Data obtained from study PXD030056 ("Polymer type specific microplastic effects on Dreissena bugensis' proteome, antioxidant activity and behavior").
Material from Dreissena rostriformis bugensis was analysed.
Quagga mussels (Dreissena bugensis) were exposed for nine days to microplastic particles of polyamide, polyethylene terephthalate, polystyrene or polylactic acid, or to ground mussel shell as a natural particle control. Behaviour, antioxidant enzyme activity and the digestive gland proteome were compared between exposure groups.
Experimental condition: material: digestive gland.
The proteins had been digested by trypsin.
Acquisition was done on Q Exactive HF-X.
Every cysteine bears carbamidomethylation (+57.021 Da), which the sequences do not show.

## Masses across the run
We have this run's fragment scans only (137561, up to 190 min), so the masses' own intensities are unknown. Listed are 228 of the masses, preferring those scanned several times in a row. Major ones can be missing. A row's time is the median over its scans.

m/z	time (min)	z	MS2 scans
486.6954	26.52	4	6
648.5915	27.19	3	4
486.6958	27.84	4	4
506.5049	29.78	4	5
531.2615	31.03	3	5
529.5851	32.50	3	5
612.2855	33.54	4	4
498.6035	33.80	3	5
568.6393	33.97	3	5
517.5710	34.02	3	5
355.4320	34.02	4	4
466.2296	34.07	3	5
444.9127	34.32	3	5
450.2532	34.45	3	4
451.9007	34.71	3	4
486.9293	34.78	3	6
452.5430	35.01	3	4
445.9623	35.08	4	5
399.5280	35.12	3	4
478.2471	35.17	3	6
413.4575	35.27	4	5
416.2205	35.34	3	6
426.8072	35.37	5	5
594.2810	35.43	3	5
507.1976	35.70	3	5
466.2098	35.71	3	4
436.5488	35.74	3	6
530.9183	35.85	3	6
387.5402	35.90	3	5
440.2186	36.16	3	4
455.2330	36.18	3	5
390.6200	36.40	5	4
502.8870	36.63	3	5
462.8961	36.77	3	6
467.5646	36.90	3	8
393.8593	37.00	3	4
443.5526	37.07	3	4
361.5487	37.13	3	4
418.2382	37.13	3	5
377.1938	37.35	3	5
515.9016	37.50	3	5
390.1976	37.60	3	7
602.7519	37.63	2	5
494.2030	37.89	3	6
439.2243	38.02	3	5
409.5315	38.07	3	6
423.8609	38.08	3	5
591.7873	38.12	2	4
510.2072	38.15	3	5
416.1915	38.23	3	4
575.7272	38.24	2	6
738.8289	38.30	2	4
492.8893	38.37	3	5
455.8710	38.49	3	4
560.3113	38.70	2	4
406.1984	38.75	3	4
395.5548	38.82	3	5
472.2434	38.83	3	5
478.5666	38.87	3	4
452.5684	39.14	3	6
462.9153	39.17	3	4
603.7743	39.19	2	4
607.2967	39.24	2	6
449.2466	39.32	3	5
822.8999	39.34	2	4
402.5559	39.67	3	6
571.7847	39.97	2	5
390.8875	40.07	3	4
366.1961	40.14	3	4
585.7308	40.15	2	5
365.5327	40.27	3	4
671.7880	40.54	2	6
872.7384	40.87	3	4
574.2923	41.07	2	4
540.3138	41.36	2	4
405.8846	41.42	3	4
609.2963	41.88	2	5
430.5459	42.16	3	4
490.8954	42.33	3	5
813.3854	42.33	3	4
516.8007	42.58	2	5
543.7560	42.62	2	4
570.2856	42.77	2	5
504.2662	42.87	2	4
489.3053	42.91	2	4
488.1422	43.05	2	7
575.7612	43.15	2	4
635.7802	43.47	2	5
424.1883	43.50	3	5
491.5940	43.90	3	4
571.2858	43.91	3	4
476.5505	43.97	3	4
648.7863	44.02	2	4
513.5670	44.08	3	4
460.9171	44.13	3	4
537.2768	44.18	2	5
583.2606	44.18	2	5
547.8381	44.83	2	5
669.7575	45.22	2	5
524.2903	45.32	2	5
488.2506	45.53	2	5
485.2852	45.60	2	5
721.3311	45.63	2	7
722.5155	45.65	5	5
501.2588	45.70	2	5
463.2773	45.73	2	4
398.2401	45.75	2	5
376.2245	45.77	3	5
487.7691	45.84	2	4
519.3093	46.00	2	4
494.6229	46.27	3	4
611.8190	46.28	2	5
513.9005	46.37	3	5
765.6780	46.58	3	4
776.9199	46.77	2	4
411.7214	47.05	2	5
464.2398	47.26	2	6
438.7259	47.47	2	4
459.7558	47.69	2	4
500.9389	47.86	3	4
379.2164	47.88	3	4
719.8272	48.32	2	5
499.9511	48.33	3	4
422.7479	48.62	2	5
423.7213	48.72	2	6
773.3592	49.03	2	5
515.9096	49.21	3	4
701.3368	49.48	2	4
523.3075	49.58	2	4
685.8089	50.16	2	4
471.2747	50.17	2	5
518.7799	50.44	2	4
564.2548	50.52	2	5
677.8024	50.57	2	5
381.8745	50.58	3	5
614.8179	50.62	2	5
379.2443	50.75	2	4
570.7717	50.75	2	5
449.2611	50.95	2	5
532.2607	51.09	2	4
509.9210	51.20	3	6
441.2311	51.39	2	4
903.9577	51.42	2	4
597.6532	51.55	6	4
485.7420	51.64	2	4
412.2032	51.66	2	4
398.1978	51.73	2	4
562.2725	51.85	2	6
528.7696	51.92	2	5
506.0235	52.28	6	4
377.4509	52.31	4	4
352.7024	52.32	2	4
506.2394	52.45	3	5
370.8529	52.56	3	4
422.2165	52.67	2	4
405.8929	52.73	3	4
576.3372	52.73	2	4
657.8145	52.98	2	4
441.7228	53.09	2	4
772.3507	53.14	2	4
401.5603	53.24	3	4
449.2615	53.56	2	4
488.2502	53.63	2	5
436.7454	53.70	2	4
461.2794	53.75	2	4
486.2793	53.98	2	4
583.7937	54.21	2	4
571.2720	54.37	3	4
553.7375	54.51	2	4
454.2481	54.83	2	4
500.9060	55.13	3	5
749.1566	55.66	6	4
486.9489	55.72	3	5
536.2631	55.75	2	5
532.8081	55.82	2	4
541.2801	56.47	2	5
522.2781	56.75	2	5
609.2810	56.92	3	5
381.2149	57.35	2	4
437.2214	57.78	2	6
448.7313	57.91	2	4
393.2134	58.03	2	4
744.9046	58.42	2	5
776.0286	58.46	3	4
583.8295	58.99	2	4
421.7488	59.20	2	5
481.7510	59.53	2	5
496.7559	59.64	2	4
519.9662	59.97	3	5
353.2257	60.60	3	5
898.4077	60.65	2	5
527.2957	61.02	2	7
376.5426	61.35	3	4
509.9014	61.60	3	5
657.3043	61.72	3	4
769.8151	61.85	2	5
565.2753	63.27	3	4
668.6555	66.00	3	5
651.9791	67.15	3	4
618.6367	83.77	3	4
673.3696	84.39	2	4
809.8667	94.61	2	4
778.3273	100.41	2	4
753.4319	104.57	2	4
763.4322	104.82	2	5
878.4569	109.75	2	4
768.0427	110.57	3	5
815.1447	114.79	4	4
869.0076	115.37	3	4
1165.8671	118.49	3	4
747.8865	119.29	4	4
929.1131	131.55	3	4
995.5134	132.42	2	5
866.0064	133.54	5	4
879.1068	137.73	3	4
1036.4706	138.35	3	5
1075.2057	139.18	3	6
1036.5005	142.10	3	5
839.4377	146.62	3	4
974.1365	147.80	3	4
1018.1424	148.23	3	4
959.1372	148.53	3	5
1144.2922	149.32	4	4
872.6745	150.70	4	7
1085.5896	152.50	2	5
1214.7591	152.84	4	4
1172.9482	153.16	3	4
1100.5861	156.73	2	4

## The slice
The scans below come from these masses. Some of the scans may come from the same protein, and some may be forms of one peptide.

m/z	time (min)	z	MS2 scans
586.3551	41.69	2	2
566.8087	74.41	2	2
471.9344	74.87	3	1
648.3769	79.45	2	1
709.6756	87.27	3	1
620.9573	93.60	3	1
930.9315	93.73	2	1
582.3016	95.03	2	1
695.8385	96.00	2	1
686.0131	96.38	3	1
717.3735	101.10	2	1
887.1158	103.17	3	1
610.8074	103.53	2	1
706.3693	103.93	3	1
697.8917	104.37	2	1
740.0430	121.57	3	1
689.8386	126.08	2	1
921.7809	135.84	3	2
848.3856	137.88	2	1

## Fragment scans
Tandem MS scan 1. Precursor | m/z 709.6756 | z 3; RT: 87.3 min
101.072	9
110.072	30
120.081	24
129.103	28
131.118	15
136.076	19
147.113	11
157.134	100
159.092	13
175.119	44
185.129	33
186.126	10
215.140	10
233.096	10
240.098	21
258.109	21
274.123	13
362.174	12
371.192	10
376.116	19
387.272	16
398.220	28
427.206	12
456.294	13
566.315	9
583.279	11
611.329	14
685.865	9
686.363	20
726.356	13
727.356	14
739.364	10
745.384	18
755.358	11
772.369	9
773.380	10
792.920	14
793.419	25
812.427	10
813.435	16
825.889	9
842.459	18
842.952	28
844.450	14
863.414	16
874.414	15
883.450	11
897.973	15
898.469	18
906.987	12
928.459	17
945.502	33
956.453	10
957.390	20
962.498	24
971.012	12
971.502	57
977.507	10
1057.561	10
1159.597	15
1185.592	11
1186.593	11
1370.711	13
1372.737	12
Ranked matches:
  LCQELWDADIKTEQSYK, 0.90
Fragment assignments: {"101.072": "imm(Q)", "129.103": "y(1)-H2O", "136.076": "imm(Y)", "147.113": "y(1)", "159.092": "imm(W)", "274.123": "b(2)", "583.279": "y(10)-NH3^2+", "755.358": "y(6)", "863.414": "y(14)^2+", "883.450": "y(7)"}

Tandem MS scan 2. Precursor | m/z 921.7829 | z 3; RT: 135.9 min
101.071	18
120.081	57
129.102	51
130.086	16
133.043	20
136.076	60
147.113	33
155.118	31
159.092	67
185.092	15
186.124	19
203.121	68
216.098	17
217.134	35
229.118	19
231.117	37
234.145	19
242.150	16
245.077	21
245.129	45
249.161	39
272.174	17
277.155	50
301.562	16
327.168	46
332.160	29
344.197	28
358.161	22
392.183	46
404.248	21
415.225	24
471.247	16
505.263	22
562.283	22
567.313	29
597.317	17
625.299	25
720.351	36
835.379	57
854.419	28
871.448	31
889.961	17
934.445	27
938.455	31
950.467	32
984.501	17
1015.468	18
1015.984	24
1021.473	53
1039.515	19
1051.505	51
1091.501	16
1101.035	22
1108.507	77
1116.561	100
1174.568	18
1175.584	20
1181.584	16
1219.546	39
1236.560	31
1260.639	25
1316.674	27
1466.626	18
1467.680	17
Ranked matches:
  QKVDSAELWLDEIQSSVDSANSE[Methyl]AK, 0.35
Fragment assignments: {"101.071": "a(1)", "120.081": "b(2)-H2O^2+", "129.102": "y(1)-H2O", "130.086": "y(1)-NH3", "147.113": "y(1)", "159.092": "imm(W)", "358.161": "internal LDE", "471.247": "internal LDEI", "562.283": "y(5)", "720.351": "y(7)", "835.379": "y(8)", "854.419": "b(8)-NH3", "871.448": "b(8)", "934.445": "y(9)", "1021.473": "y(10)", "1039.515": "b(9)-H2O", "1108.507": "y(11)", "1219.546": "y(12)-NH3", "1236.560": "y(12)"}

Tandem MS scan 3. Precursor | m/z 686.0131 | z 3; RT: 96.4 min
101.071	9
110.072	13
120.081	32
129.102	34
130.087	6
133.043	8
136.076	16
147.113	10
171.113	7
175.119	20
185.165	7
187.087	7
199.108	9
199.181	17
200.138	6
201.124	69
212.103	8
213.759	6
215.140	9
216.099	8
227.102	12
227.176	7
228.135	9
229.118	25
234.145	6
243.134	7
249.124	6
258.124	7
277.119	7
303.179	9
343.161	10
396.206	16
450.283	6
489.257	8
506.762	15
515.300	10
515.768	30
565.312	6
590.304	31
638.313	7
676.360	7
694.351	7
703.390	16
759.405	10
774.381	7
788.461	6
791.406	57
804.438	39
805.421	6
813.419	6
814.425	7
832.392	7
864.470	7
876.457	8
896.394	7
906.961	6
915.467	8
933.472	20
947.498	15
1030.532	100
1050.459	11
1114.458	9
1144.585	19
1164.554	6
Ranked matches:
  KLLDGMFAACGVPEDKFR via the M+2 peak, 0.99
Fragment assignments: {"120.081": "imm(F)", "133.043": "imm(C(cam))", "175.119": "y(1)", "396.206": "y(6)^2+", "450.283": "y(3)", "565.312": "y(4)", "694.351": "y(5)", "774.381": "y(6)-NH3", "791.406": "y(6)", "805.421": "b(7)", "876.457": "b(8)", "947.498": "b(9)", "1164.554": "b(11)"}

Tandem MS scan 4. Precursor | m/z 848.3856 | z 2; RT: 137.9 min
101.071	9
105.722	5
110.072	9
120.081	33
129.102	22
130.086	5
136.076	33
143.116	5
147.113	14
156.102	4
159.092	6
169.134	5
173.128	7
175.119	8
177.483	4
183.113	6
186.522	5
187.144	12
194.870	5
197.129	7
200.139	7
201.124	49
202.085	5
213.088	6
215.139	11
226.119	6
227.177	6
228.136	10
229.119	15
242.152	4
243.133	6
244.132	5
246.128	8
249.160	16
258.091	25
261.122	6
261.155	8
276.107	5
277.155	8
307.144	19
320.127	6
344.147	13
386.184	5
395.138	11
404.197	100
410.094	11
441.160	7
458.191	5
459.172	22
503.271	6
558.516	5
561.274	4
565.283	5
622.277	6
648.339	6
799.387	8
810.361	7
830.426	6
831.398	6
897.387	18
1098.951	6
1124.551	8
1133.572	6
Ranked matches:
  DIDDLNISCFVPCK, 0.99
Fragment assignments: {"120.081": "imm(F)", "129.102": "y(1)-H2O", "130.086": "y(1)-NH3", "147.113": "y(1)", "169.134": "internal VP-CO", "197.129": "internal VP", "200.139": "internal LN-CO", "201.124": "a(2)", "228.136": "internal LN", "229.119": "b(2)", "258.091": "internal PC", "307.144": "y(2)", "344.147": "b(3)", "386.184": "y(3)-H2O", "395.138": "internal SCF", "404.197": "y(3)", "441.160": "b(4)-H2O", "458.191": "internal DDLN", "459.172": "b(4)", "503.271": "y(4)", "799.387": "b(7)", "810.361": "y(6)", "897.387": "y(7)"}

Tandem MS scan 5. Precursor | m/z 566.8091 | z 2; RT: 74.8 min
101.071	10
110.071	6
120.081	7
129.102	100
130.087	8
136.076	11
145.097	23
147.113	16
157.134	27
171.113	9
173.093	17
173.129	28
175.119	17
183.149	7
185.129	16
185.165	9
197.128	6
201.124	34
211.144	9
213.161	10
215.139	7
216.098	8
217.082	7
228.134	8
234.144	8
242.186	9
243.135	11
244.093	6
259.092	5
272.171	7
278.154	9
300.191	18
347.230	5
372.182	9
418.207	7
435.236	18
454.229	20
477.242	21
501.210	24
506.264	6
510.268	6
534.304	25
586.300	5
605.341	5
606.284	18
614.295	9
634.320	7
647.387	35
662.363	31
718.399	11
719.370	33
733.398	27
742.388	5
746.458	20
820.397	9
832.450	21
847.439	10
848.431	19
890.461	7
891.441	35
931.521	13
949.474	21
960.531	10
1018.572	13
Ranked matches:
  TALEEEIISK, 0.90
Fragment assignments: {"129.102": "y(1)-H2O", "130.087": "y(1)-NH3", "145.097": "a(2)", "147.113": "y(1)", "173.093": "b(2)", "234.144": "y(2)", "347.230": "y(3)", "718.399": "y(6)", "847.439": "y(7)", "960.531": "y(8)"}
Apparently also in the isolation window: LKAWQDIMK (2+, m/z 566.81): b(2) 242.186, y(2) 278.154, y(4) 506.264, y(5) 634.320, b(6) 742.388, y(7) 891.441

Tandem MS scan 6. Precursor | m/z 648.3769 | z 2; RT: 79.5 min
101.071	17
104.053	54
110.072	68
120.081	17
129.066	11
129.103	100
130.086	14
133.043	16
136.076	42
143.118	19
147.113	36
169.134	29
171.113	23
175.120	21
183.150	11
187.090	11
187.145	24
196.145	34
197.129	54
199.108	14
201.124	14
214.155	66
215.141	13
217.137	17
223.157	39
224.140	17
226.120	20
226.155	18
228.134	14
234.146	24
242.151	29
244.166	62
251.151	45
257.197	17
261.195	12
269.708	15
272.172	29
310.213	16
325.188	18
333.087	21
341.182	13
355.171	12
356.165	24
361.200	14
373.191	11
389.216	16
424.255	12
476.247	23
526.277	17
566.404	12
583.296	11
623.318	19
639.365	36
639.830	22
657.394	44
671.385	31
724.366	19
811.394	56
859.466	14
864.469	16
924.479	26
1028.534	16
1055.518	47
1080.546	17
Ranked matches:
  HLQFIPQVVSK, 0.99
Fragment assignments: {"101.071": "imm(Q)", "110.072": "imm(H)", "120.081": "imm(F)", "129.103": "y(1)-H2O", "130.086": "y(1)-NH3", "147.113": "y(1)", "223.157": "a(2)", "234.146": "y(2)", "251.151": "b(2)", "325.188": "internal PQV", "361.200": "b(3)-H2O", "424.255": "internal PQVV", "526.277": "b(4)", "639.365": "b(5)", "657.394": "y(6)", "864.469": "b(7)"}

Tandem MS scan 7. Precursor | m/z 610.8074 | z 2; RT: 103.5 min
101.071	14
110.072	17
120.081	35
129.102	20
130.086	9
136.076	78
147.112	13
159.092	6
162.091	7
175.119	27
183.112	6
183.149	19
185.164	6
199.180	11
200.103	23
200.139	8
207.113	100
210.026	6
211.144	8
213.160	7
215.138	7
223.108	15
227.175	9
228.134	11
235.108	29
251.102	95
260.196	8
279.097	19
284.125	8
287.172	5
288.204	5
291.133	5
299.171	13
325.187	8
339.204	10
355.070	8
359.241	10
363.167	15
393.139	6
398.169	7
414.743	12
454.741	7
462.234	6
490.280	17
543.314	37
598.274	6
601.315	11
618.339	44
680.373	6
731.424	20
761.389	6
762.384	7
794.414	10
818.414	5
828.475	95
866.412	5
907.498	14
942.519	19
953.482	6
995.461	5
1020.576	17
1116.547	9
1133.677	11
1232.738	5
Ranked matches:
  DYNPIQMAIR, 0.99
Fragment assignments: {"101.071": "imm(Q)", "136.076": "imm(Y)", "175.119": "y(1)", "183.149": "internal PI-CO", "211.144": "internal PI", "251.102": "a(2)", "279.097": "b(2)", "288.204": "y(2)", "325.187": "internal NPI", "339.204": "internal PIQ", "359.241": "y(3)", "393.139": "b(3)", "414.743": "y(7)^2+", "490.280": "y(4)", "601.315": "y(5)-NH3", "618.339": "y(5)", "731.424": "y(6)", "828.475": "y(7)", "942.519": "y(8)"}
Apparently also in the isolation window: SFYAQVIILNHPGEIK (3+, m/z 610.34): y(1) 147.112, b(2) 235.108, y(2) 260.196, b(3) 398.169, y(5) 543.314, y(6) 680.373, y(7) 794.414, y(8) 907.498, y(11) 1232.738

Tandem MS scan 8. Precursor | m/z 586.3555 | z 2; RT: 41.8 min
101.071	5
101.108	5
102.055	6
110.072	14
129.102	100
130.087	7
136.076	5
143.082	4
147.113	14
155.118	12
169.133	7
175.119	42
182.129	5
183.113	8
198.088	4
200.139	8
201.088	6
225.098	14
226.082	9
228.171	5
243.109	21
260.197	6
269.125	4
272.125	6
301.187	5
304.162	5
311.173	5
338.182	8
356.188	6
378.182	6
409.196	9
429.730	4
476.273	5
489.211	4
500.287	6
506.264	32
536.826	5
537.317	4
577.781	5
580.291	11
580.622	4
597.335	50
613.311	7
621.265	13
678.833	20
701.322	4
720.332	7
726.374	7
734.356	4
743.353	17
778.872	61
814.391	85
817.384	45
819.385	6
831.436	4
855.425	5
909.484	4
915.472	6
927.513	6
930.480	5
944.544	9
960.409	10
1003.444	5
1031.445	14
Ranked matches:
  VKQQVISEIK, 0.75
Fragment assignments: {"101.071": "imm(Q)", "101.108": "imm(K)", "102.055": "imm(E)", "129.102": "y(1)-H2O", "130.087": "y(1)-NH3", "147.113": "y(1)", "228.171": "b(2)", "260.197": "y(2)", "476.273": "y(4)", "536.826": "y(9)^2+", "927.513": "y(8)-NH3", "944.544": "y(8)"}

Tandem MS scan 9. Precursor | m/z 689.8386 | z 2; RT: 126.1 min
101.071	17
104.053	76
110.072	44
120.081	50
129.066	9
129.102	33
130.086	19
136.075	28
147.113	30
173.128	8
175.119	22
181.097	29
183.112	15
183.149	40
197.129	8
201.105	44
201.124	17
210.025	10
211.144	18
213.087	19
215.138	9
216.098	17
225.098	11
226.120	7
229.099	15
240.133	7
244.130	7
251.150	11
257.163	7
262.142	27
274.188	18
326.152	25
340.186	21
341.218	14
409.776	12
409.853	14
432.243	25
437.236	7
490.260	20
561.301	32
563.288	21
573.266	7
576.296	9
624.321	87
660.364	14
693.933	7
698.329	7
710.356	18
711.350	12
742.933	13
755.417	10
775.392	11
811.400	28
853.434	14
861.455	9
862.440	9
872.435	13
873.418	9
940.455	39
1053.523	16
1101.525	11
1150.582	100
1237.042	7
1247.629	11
Ranked matches:
  MPPIETFMGLDK, 0.99
Fragment assignments: {"104.053": "imm(M)", "120.081": "imm(F)", "129.102": "y(1)-H2O", "130.086": "y(1)-NH3", "147.113": "y(1)", "183.149": "internal PI-CO", "201.105": "a(2)", "211.144": "internal PI", "229.099": "b(2)", "244.130": "y(2)-H2O", "262.142": "y(2)", "326.152": "b(3)", "340.186": "internal PIE", "432.243": "y(4)", "437.236": "internal PPIE", "563.288": "y(5)", "624.321": "y(11)^2+", "710.356": "y(6)", "811.400": "y(7)", "940.455": "y(8)", "1053.523": "y(9)", "1150.582": "y(10)", "1247.629": "y(11)"}

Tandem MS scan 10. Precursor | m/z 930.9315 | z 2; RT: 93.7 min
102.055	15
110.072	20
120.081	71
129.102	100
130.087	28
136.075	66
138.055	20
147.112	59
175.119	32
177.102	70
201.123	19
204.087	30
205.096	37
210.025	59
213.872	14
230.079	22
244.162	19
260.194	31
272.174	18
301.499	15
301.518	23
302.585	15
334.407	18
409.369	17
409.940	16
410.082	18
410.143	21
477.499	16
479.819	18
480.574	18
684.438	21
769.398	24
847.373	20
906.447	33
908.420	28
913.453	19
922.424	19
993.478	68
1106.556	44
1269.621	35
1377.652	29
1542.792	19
Ranked matches:
  GFGGDSAYLSHMNTYIK, 0.99
Fragment assignments: {"110.072": "imm(H)", "120.081": "imm(F)", "129.102": "y(1)-H2O", "130.087": "y(1)-NH3", "136.075": "imm(Y)", "147.112": "y(1)", "177.102": "a(2)", "201.123": "internal LS", "205.096": "b(2)", "260.194": "y(2)", "769.398": "y(6)", "906.447": "y(7)", "922.424": "precursor-NH3^2+", "993.478": "y(8)", "1106.556": "y(9)", "1269.621": "y(10)"}

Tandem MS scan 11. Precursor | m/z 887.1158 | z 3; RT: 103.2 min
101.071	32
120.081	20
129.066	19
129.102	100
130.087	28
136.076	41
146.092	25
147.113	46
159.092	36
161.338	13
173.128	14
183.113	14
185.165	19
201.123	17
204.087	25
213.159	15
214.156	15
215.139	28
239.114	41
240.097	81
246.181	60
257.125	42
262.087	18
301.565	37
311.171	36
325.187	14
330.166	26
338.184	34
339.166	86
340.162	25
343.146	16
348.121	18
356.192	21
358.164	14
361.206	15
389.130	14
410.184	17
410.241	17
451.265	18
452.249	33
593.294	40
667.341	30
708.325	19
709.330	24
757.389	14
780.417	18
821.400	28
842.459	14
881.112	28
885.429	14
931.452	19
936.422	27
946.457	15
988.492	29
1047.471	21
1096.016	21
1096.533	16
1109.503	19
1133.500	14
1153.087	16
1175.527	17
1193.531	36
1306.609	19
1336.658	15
Ranked matches:
  QQVISEIKGNQQLEQDLDTMDVK, 0.99
Fragment assignments: {"101.071": "a(1)", "129.102": "y(1)-H2O", "130.087": "y(1)-NH3", "147.113": "y(1)", "173.128": "internal IS-CO", "183.113": "internal IS-H2O", "185.165": "internal VI-CO", "201.123": "internal IS", "213.159": "internal VI", "239.114": "b(2)-H2O", "240.097": "b(2)-NH3", "246.181": "y(2)", "257.125": "b(2)", "330.166": "internal ISE", "338.184": "b(3)-H2O", "339.166": "b(3)-NH3", "348.121": "internal DTM", "356.192": "b(3)", "361.206": "y(3)", "451.265": "b(4)-H2O", "452.249": "b(4)-NH3", "593.294": "y(5)", "667.341": "b(6)-H2O", "708.325": "y(6)", "709.330": "y(12)-NH3^2+", "780.417": "b(7)-H2O", "821.400": "y(7)", "881.112": "precursor-H2O^3+", "931.452": "y(16)^2+", "936.422": "y(8)", "1047.471": "y(9)-NH3", "1096.016": "y(19)^2+", "1175.527": "y(10)-H2O", "1193.531": "y(10)", "1306.609": "y(11)"}

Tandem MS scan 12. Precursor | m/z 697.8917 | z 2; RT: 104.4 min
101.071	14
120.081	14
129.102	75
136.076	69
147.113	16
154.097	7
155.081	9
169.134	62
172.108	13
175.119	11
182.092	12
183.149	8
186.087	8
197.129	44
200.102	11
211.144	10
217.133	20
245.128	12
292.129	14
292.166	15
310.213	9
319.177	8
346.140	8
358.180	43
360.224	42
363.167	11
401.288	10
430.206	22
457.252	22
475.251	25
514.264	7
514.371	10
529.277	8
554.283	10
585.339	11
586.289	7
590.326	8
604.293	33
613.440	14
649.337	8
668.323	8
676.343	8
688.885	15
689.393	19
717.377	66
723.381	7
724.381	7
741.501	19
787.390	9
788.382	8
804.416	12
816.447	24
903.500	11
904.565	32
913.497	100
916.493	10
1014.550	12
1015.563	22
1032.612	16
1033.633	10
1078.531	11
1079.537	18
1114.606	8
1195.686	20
Ranked matches:
  QAYQYQVLLIR, 0.99
Fragment assignments: {"101.071": "a(1)", "136.076": "imm(Y)", "172.108": "a(2)", "175.119": "y(1)", "182.092": "b(2)-H2O", "200.102": "b(2)", "346.140": "b(3)-NH3", "363.167": "b(3)", "401.288": "y(3)", "514.371": "y(4)", "613.440": "y(5)", "688.885": "precursor-H2O^2+", "689.393": "precursor-H2O^2+ iso1", "741.501": "y(6)", "904.565": "y(7)", "1032.612": "y(8)", "1195.686": "y(9)"}

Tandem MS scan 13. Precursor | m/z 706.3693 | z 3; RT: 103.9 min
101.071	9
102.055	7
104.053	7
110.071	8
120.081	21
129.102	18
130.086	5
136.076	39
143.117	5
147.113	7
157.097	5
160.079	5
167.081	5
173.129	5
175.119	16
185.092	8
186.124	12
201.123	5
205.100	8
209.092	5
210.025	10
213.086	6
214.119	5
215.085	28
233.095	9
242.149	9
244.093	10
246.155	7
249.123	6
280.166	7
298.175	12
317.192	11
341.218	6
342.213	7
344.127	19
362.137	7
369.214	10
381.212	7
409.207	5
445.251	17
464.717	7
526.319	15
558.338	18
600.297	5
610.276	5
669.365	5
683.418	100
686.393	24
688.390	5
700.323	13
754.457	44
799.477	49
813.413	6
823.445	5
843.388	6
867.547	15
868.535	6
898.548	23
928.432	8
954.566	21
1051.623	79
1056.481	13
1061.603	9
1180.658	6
Ranked matches:
  NVKDENIDQYVIQLQAAR, 0.99
Fragment assignments: {"101.071": "imm(Q)", "102.055": "imm(E)", "136.076": "imm(Y)", "175.119": "y(1)", "186.124": "a(2)", "214.119": "b(2)", "246.155": "y(2)", "317.192": "y(3)", "341.218": "internal VIQ", "342.213": "b(3)", "445.251": "y(4)", "464.717": "b(8)^2+", "558.338": "y(5)", "610.276": "b(10)^2+", "669.365": "y(6)-NH3", "686.393": "y(6)", "700.323": "b(6)", "799.477": "y(7)", "813.413": "b(7)", "898.548": "y(8)", "928.432": "b(8)", "1056.481": "b(9)", "1061.603": "y(9)"}

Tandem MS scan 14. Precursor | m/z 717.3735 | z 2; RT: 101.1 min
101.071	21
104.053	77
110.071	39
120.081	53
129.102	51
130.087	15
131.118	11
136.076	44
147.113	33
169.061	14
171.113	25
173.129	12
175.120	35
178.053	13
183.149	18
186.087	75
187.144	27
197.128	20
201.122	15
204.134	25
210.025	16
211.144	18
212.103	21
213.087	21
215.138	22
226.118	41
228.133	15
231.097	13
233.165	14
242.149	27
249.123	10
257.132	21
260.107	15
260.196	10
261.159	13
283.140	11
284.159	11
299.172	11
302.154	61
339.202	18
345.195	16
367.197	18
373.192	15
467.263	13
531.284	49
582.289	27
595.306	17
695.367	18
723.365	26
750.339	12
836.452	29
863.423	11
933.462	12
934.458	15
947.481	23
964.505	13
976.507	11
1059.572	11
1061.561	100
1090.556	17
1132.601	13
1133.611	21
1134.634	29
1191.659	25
Ranked matches:
  LGMAPQIQDLYGK, 0.99
Fragment assignments: {"101.071": "imm(Q)", "104.053": "imm(M)", "129.102": "y(1)-H2O", "130.087": "y(1)-NH3", "136.076": "imm(Y)", "147.113": "y(1)", "171.113": "b(2)", "204.134": "y(2)", "260.107": "internal GMA", "302.154": "b(3)", "339.202": "internal PQI", "345.195": "a(4)", "367.197": "y(3)", "373.192": "b(4)", "467.263": "internal PQIQ", "531.284": "y(9)^2+", "582.289": "internal PQIQD", "595.306": "y(5)", "695.367": "internal PQIQDL", "723.365": "y(6)", "836.452": "y(7)", "947.481": "y(8)-NH3", "964.505": "y(8)", "1061.561": "y(9)", "1132.601": "y(10)"}

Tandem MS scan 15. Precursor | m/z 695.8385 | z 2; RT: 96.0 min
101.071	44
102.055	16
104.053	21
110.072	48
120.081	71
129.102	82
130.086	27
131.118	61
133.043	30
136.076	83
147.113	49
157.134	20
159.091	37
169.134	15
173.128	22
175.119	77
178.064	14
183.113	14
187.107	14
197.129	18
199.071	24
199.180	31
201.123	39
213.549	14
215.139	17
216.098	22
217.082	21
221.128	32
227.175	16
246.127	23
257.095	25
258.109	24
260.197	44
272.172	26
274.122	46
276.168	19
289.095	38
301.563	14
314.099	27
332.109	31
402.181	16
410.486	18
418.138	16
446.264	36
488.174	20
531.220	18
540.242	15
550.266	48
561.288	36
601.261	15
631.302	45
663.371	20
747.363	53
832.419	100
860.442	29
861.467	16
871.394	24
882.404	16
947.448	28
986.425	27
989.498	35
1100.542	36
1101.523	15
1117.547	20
Ranked matches:
  LCQELWDADIK, 0.99
Fragment assignments: {"101.071": "imm(Q)", "102.055": "imm(E)", "129.102": "y(1)-H2O", "130.086": "y(1)-NH3", "133.043": "imm(C(cam))", "147.113": "y(1)", "159.091": "imm(W)", "246.127": "a(2)", "260.197": "y(2)", "274.122": "b(2)", "402.181": "b(3)", "418.138": "internal CQE", "446.264": "y(4)", "531.220": "b(4)", "550.266": "y(9)-H2O^2+", "561.288": "y(5)", "747.363": "y(6)", "860.442": "y(7)", "989.498": "y(8)", "1100.542": "y(9)-NH3", "1117.547": "y(9)"}

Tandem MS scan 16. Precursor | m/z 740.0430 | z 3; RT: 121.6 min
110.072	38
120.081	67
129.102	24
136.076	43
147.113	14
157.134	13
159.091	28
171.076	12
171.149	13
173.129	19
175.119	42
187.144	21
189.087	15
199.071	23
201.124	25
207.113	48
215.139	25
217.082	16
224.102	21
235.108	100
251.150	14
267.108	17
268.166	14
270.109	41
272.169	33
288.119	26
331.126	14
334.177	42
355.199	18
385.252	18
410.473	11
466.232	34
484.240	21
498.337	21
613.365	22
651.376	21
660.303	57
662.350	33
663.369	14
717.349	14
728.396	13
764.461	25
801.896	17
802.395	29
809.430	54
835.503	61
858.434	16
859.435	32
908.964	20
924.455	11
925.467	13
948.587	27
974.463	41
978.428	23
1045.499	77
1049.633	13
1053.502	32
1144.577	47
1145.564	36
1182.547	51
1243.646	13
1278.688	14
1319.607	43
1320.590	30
Ranked matches:
  ESALTLGLIHEEDFPVQYR via the M+1 peak, 0.99
Fragment assignments: {"110.072": "imm(H)", "120.081": "imm(F)", "136.076": "imm(Y)", "175.119": "y(1)", "189.087": "a(2)", "199.071": "b(2)-H2O", "217.082": "b(2)", "270.109": "b(3)-H2O", "288.119": "b(3)", "484.240": "b(5)-H2O", "660.303": "y(10)^2+", "801.896": "y(13)^2+", "802.395": "y(13)^2+ iso1", "809.430": "y(6)", "858.434": "y(14)^2+", "908.964": "y(15)^2+", "924.455": "y(7)", "1053.502": "y(8)", "1182.547": "y(9)", "1319.607": "y(10)"}

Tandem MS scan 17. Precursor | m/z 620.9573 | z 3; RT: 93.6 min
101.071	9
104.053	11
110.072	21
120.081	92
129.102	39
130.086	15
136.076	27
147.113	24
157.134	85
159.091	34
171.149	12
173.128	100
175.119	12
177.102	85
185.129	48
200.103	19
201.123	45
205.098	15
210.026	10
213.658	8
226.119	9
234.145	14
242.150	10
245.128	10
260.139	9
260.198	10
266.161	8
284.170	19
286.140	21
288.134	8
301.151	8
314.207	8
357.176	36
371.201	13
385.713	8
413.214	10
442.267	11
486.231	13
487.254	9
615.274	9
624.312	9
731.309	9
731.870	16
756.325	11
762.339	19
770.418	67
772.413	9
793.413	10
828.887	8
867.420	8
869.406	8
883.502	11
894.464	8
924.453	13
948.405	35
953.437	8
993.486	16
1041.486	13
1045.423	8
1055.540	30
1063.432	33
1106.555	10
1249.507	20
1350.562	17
The same neutral mass as scan 10, in a different charge state and at about the same time. Recurring here: scan 10's b(2), y(1), y(2), y(8) and y(9).
Ranked matches:
  GFGGDSAYLSHMNTYIK, 0.90
Fragment assignments: {"104.053": "imm(M)", "110.072": "imm(H)", "120.081": "imm(F)", "129.102": "y(1)-H2O", "130.086": "y(1)-NH3", "136.076": "imm(Y)", "147.113": "y(1)", "177.102": "a(2)", "205.098": "b(2)", "260.198": "y(2)", "828.887": "y(15)^2+", "993.486": "y(8)", "1106.555": "y(9)"}

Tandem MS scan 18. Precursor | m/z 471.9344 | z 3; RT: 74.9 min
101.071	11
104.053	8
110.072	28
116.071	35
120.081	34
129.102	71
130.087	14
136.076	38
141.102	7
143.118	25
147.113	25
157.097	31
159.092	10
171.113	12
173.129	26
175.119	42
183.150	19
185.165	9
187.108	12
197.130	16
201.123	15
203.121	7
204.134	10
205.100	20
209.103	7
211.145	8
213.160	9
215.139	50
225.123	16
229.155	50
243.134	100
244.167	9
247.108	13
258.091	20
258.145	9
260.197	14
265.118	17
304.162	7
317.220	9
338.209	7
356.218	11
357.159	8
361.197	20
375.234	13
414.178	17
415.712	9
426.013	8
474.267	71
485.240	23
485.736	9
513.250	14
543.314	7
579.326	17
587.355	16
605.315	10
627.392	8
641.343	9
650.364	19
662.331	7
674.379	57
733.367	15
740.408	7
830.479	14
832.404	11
Ranked matches:
  KVPCVGVSIGIER, 0.99
Fragment assignments: {"175.119": "y(1)", "211.145": "b(2)-NH3", "243.134": "b(4)^2+", "258.145": "internal SIG", "304.162": "y(2)", "357.159": "internal VPC", "414.178": "internal PCVG", "474.267": "y(4)", "513.250": "internal PCVGV", "587.355": "y(5)", "641.343": "b(6)", "674.379": "y(6)", "740.408": "b(7)", "830.479": "y(8)"}

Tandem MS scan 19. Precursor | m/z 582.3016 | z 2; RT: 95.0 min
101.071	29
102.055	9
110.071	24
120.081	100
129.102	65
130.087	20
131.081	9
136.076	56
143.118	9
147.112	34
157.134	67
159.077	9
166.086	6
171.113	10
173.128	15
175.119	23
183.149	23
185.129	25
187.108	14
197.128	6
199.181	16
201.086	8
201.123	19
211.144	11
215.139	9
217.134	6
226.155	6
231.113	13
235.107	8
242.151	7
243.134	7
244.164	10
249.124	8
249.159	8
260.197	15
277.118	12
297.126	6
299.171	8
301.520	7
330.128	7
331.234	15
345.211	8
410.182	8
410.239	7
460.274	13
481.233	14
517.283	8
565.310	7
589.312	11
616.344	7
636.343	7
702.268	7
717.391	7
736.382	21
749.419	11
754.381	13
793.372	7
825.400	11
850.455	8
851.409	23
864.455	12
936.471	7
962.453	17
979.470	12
Ranked matches:
  ALQDFEEALK, 0.99
Fragment assignments: {"101.071": "imm(Q)", "102.055": "imm(E)", "120.081": "imm(F)", "129.102": "y(1)-H2O", "130.087": "y(1)-NH3", "147.112": "y(1)", "157.134": "a(2)", "185.129": "b(2)", "260.197": "y(2)", "330.128": "internal EEA", "331.234": "y(3)", "460.274": "y(4)", "481.233": "y(8)-H2O^2+", "589.312": "y(5)", "736.382": "y(6)", "851.409": "y(7)", "962.453": "y(8)-NH3", "979.470": "y(8)"}

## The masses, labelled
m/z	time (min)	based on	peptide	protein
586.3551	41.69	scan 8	VKQQVISEIK (uncertain)	Ras GTPase-activating-like protein IQGAP1 (A0A9D4K591), if the peptide is right
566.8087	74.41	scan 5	TALEEEIISK	Ras GTPase-activating-like protein IQGAP1 (A0A9D4K591)
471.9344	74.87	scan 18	KVPCVGVSIGIER	histidine--tRNA ligase (A0A9D4K8E4)
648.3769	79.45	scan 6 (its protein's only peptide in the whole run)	HLQFIPQVVSK	Amidohydrolase-related domain-containing protein (A0A9D4QTP7) (rests on one peptide)
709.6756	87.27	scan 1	LCQELWDADIKTEQSYK	histidine--tRNA ligase (A0A9D4K8E4)
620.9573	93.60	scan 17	GFGGDSAYLSHMNTYIK	Ras GTPase-activating-like protein IQGAP1 (A0A9D4K591)
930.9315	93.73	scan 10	GFGGDSAYLSHMNTYIK	Ras GTPase-activating-like protein IQGAP1 (A0A9D4K591)
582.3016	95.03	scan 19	ALQDFEEALK	S1 motif domain-containing protein (A0A9D4G6N8)
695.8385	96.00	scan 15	LCQELWDADIK	histidine--tRNA ligase (A0A9D4K8E4)
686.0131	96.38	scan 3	KLLDGMFAACGVPEDKFR via the M+2 peak	histidine--tRNA ligase (A0A9D4K8E4)
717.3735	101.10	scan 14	LGMAPQIQDLYGK	Ras GTPase-activating-like protein IQGAP1 (A0A9D4K591)
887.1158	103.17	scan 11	QQVISEIKGNQQLEQDLDTMDVK	Ras GTPase-activating-like protein IQGAP1 (A0A9D4K591)
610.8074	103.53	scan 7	DYNPIQMAIR	histidine--tRNA ligase (A0A9D4K8E4)
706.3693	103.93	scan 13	NVKDENIDQYVIQLQAAR	Ras GTPase-activating-like protein IQGAP1 (A0A9D4K591)
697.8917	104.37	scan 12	QAYQYQVLLIR	Ras GTPase-activating-like protein IQGAP1 (A0A9D4K591)
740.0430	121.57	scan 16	ESALTLGLIHEEDFPVQYR via the M+1 peak	S1 motif domain-containing protein (A0A9D4G6N8)
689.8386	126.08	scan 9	MPPIETFMGLDK	S1 motif domain-containing protein (A0A9D4G6N8)
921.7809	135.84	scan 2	QKVDSAELWLDEIQSSVDSANSE[Methyl]AK (only a guess)	Ras GTPase-activating-like protein IQGAP1 (A0A9D4K591), if the peptide is right
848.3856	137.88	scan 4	DIDDLNISCFVPCK	S1 motif domain-containing protein (A0A9D4G6N8)

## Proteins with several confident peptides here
- Scans 1, 3, 7, 15 and 18: 5 peptides of histidine--tRNA ligase (DPMN_108081, A0A9D4K8E4, Dreissena polymorpha). These scans cover residues 64-73, 215-232, 383-395 and 434-450 of its 515 residues.
- Scans 4, 9, 16 and 19: 4 peptides of S1 motif domain-containing protein (DPMN_137923, A0A9D4G6N8, Dreissena polymorpha). These scans cover residues 90-101, 198-211, 260-278 and 399-408 of its 1614 residues.
- Scans 5, 10, 11, 12, 13, 14 and 17: 6 peptides of Ras GTPase-activating-like protein IQGAP1 (DPMN_106592, A0A9D4K591, Dreissena polymorpha). These scans cover residues 280-292, 458-475, 697-707, 1016-1038, 1150-1159 and 1362-1378 of its 1609 residues. Scans 2 and 8 may belong here too.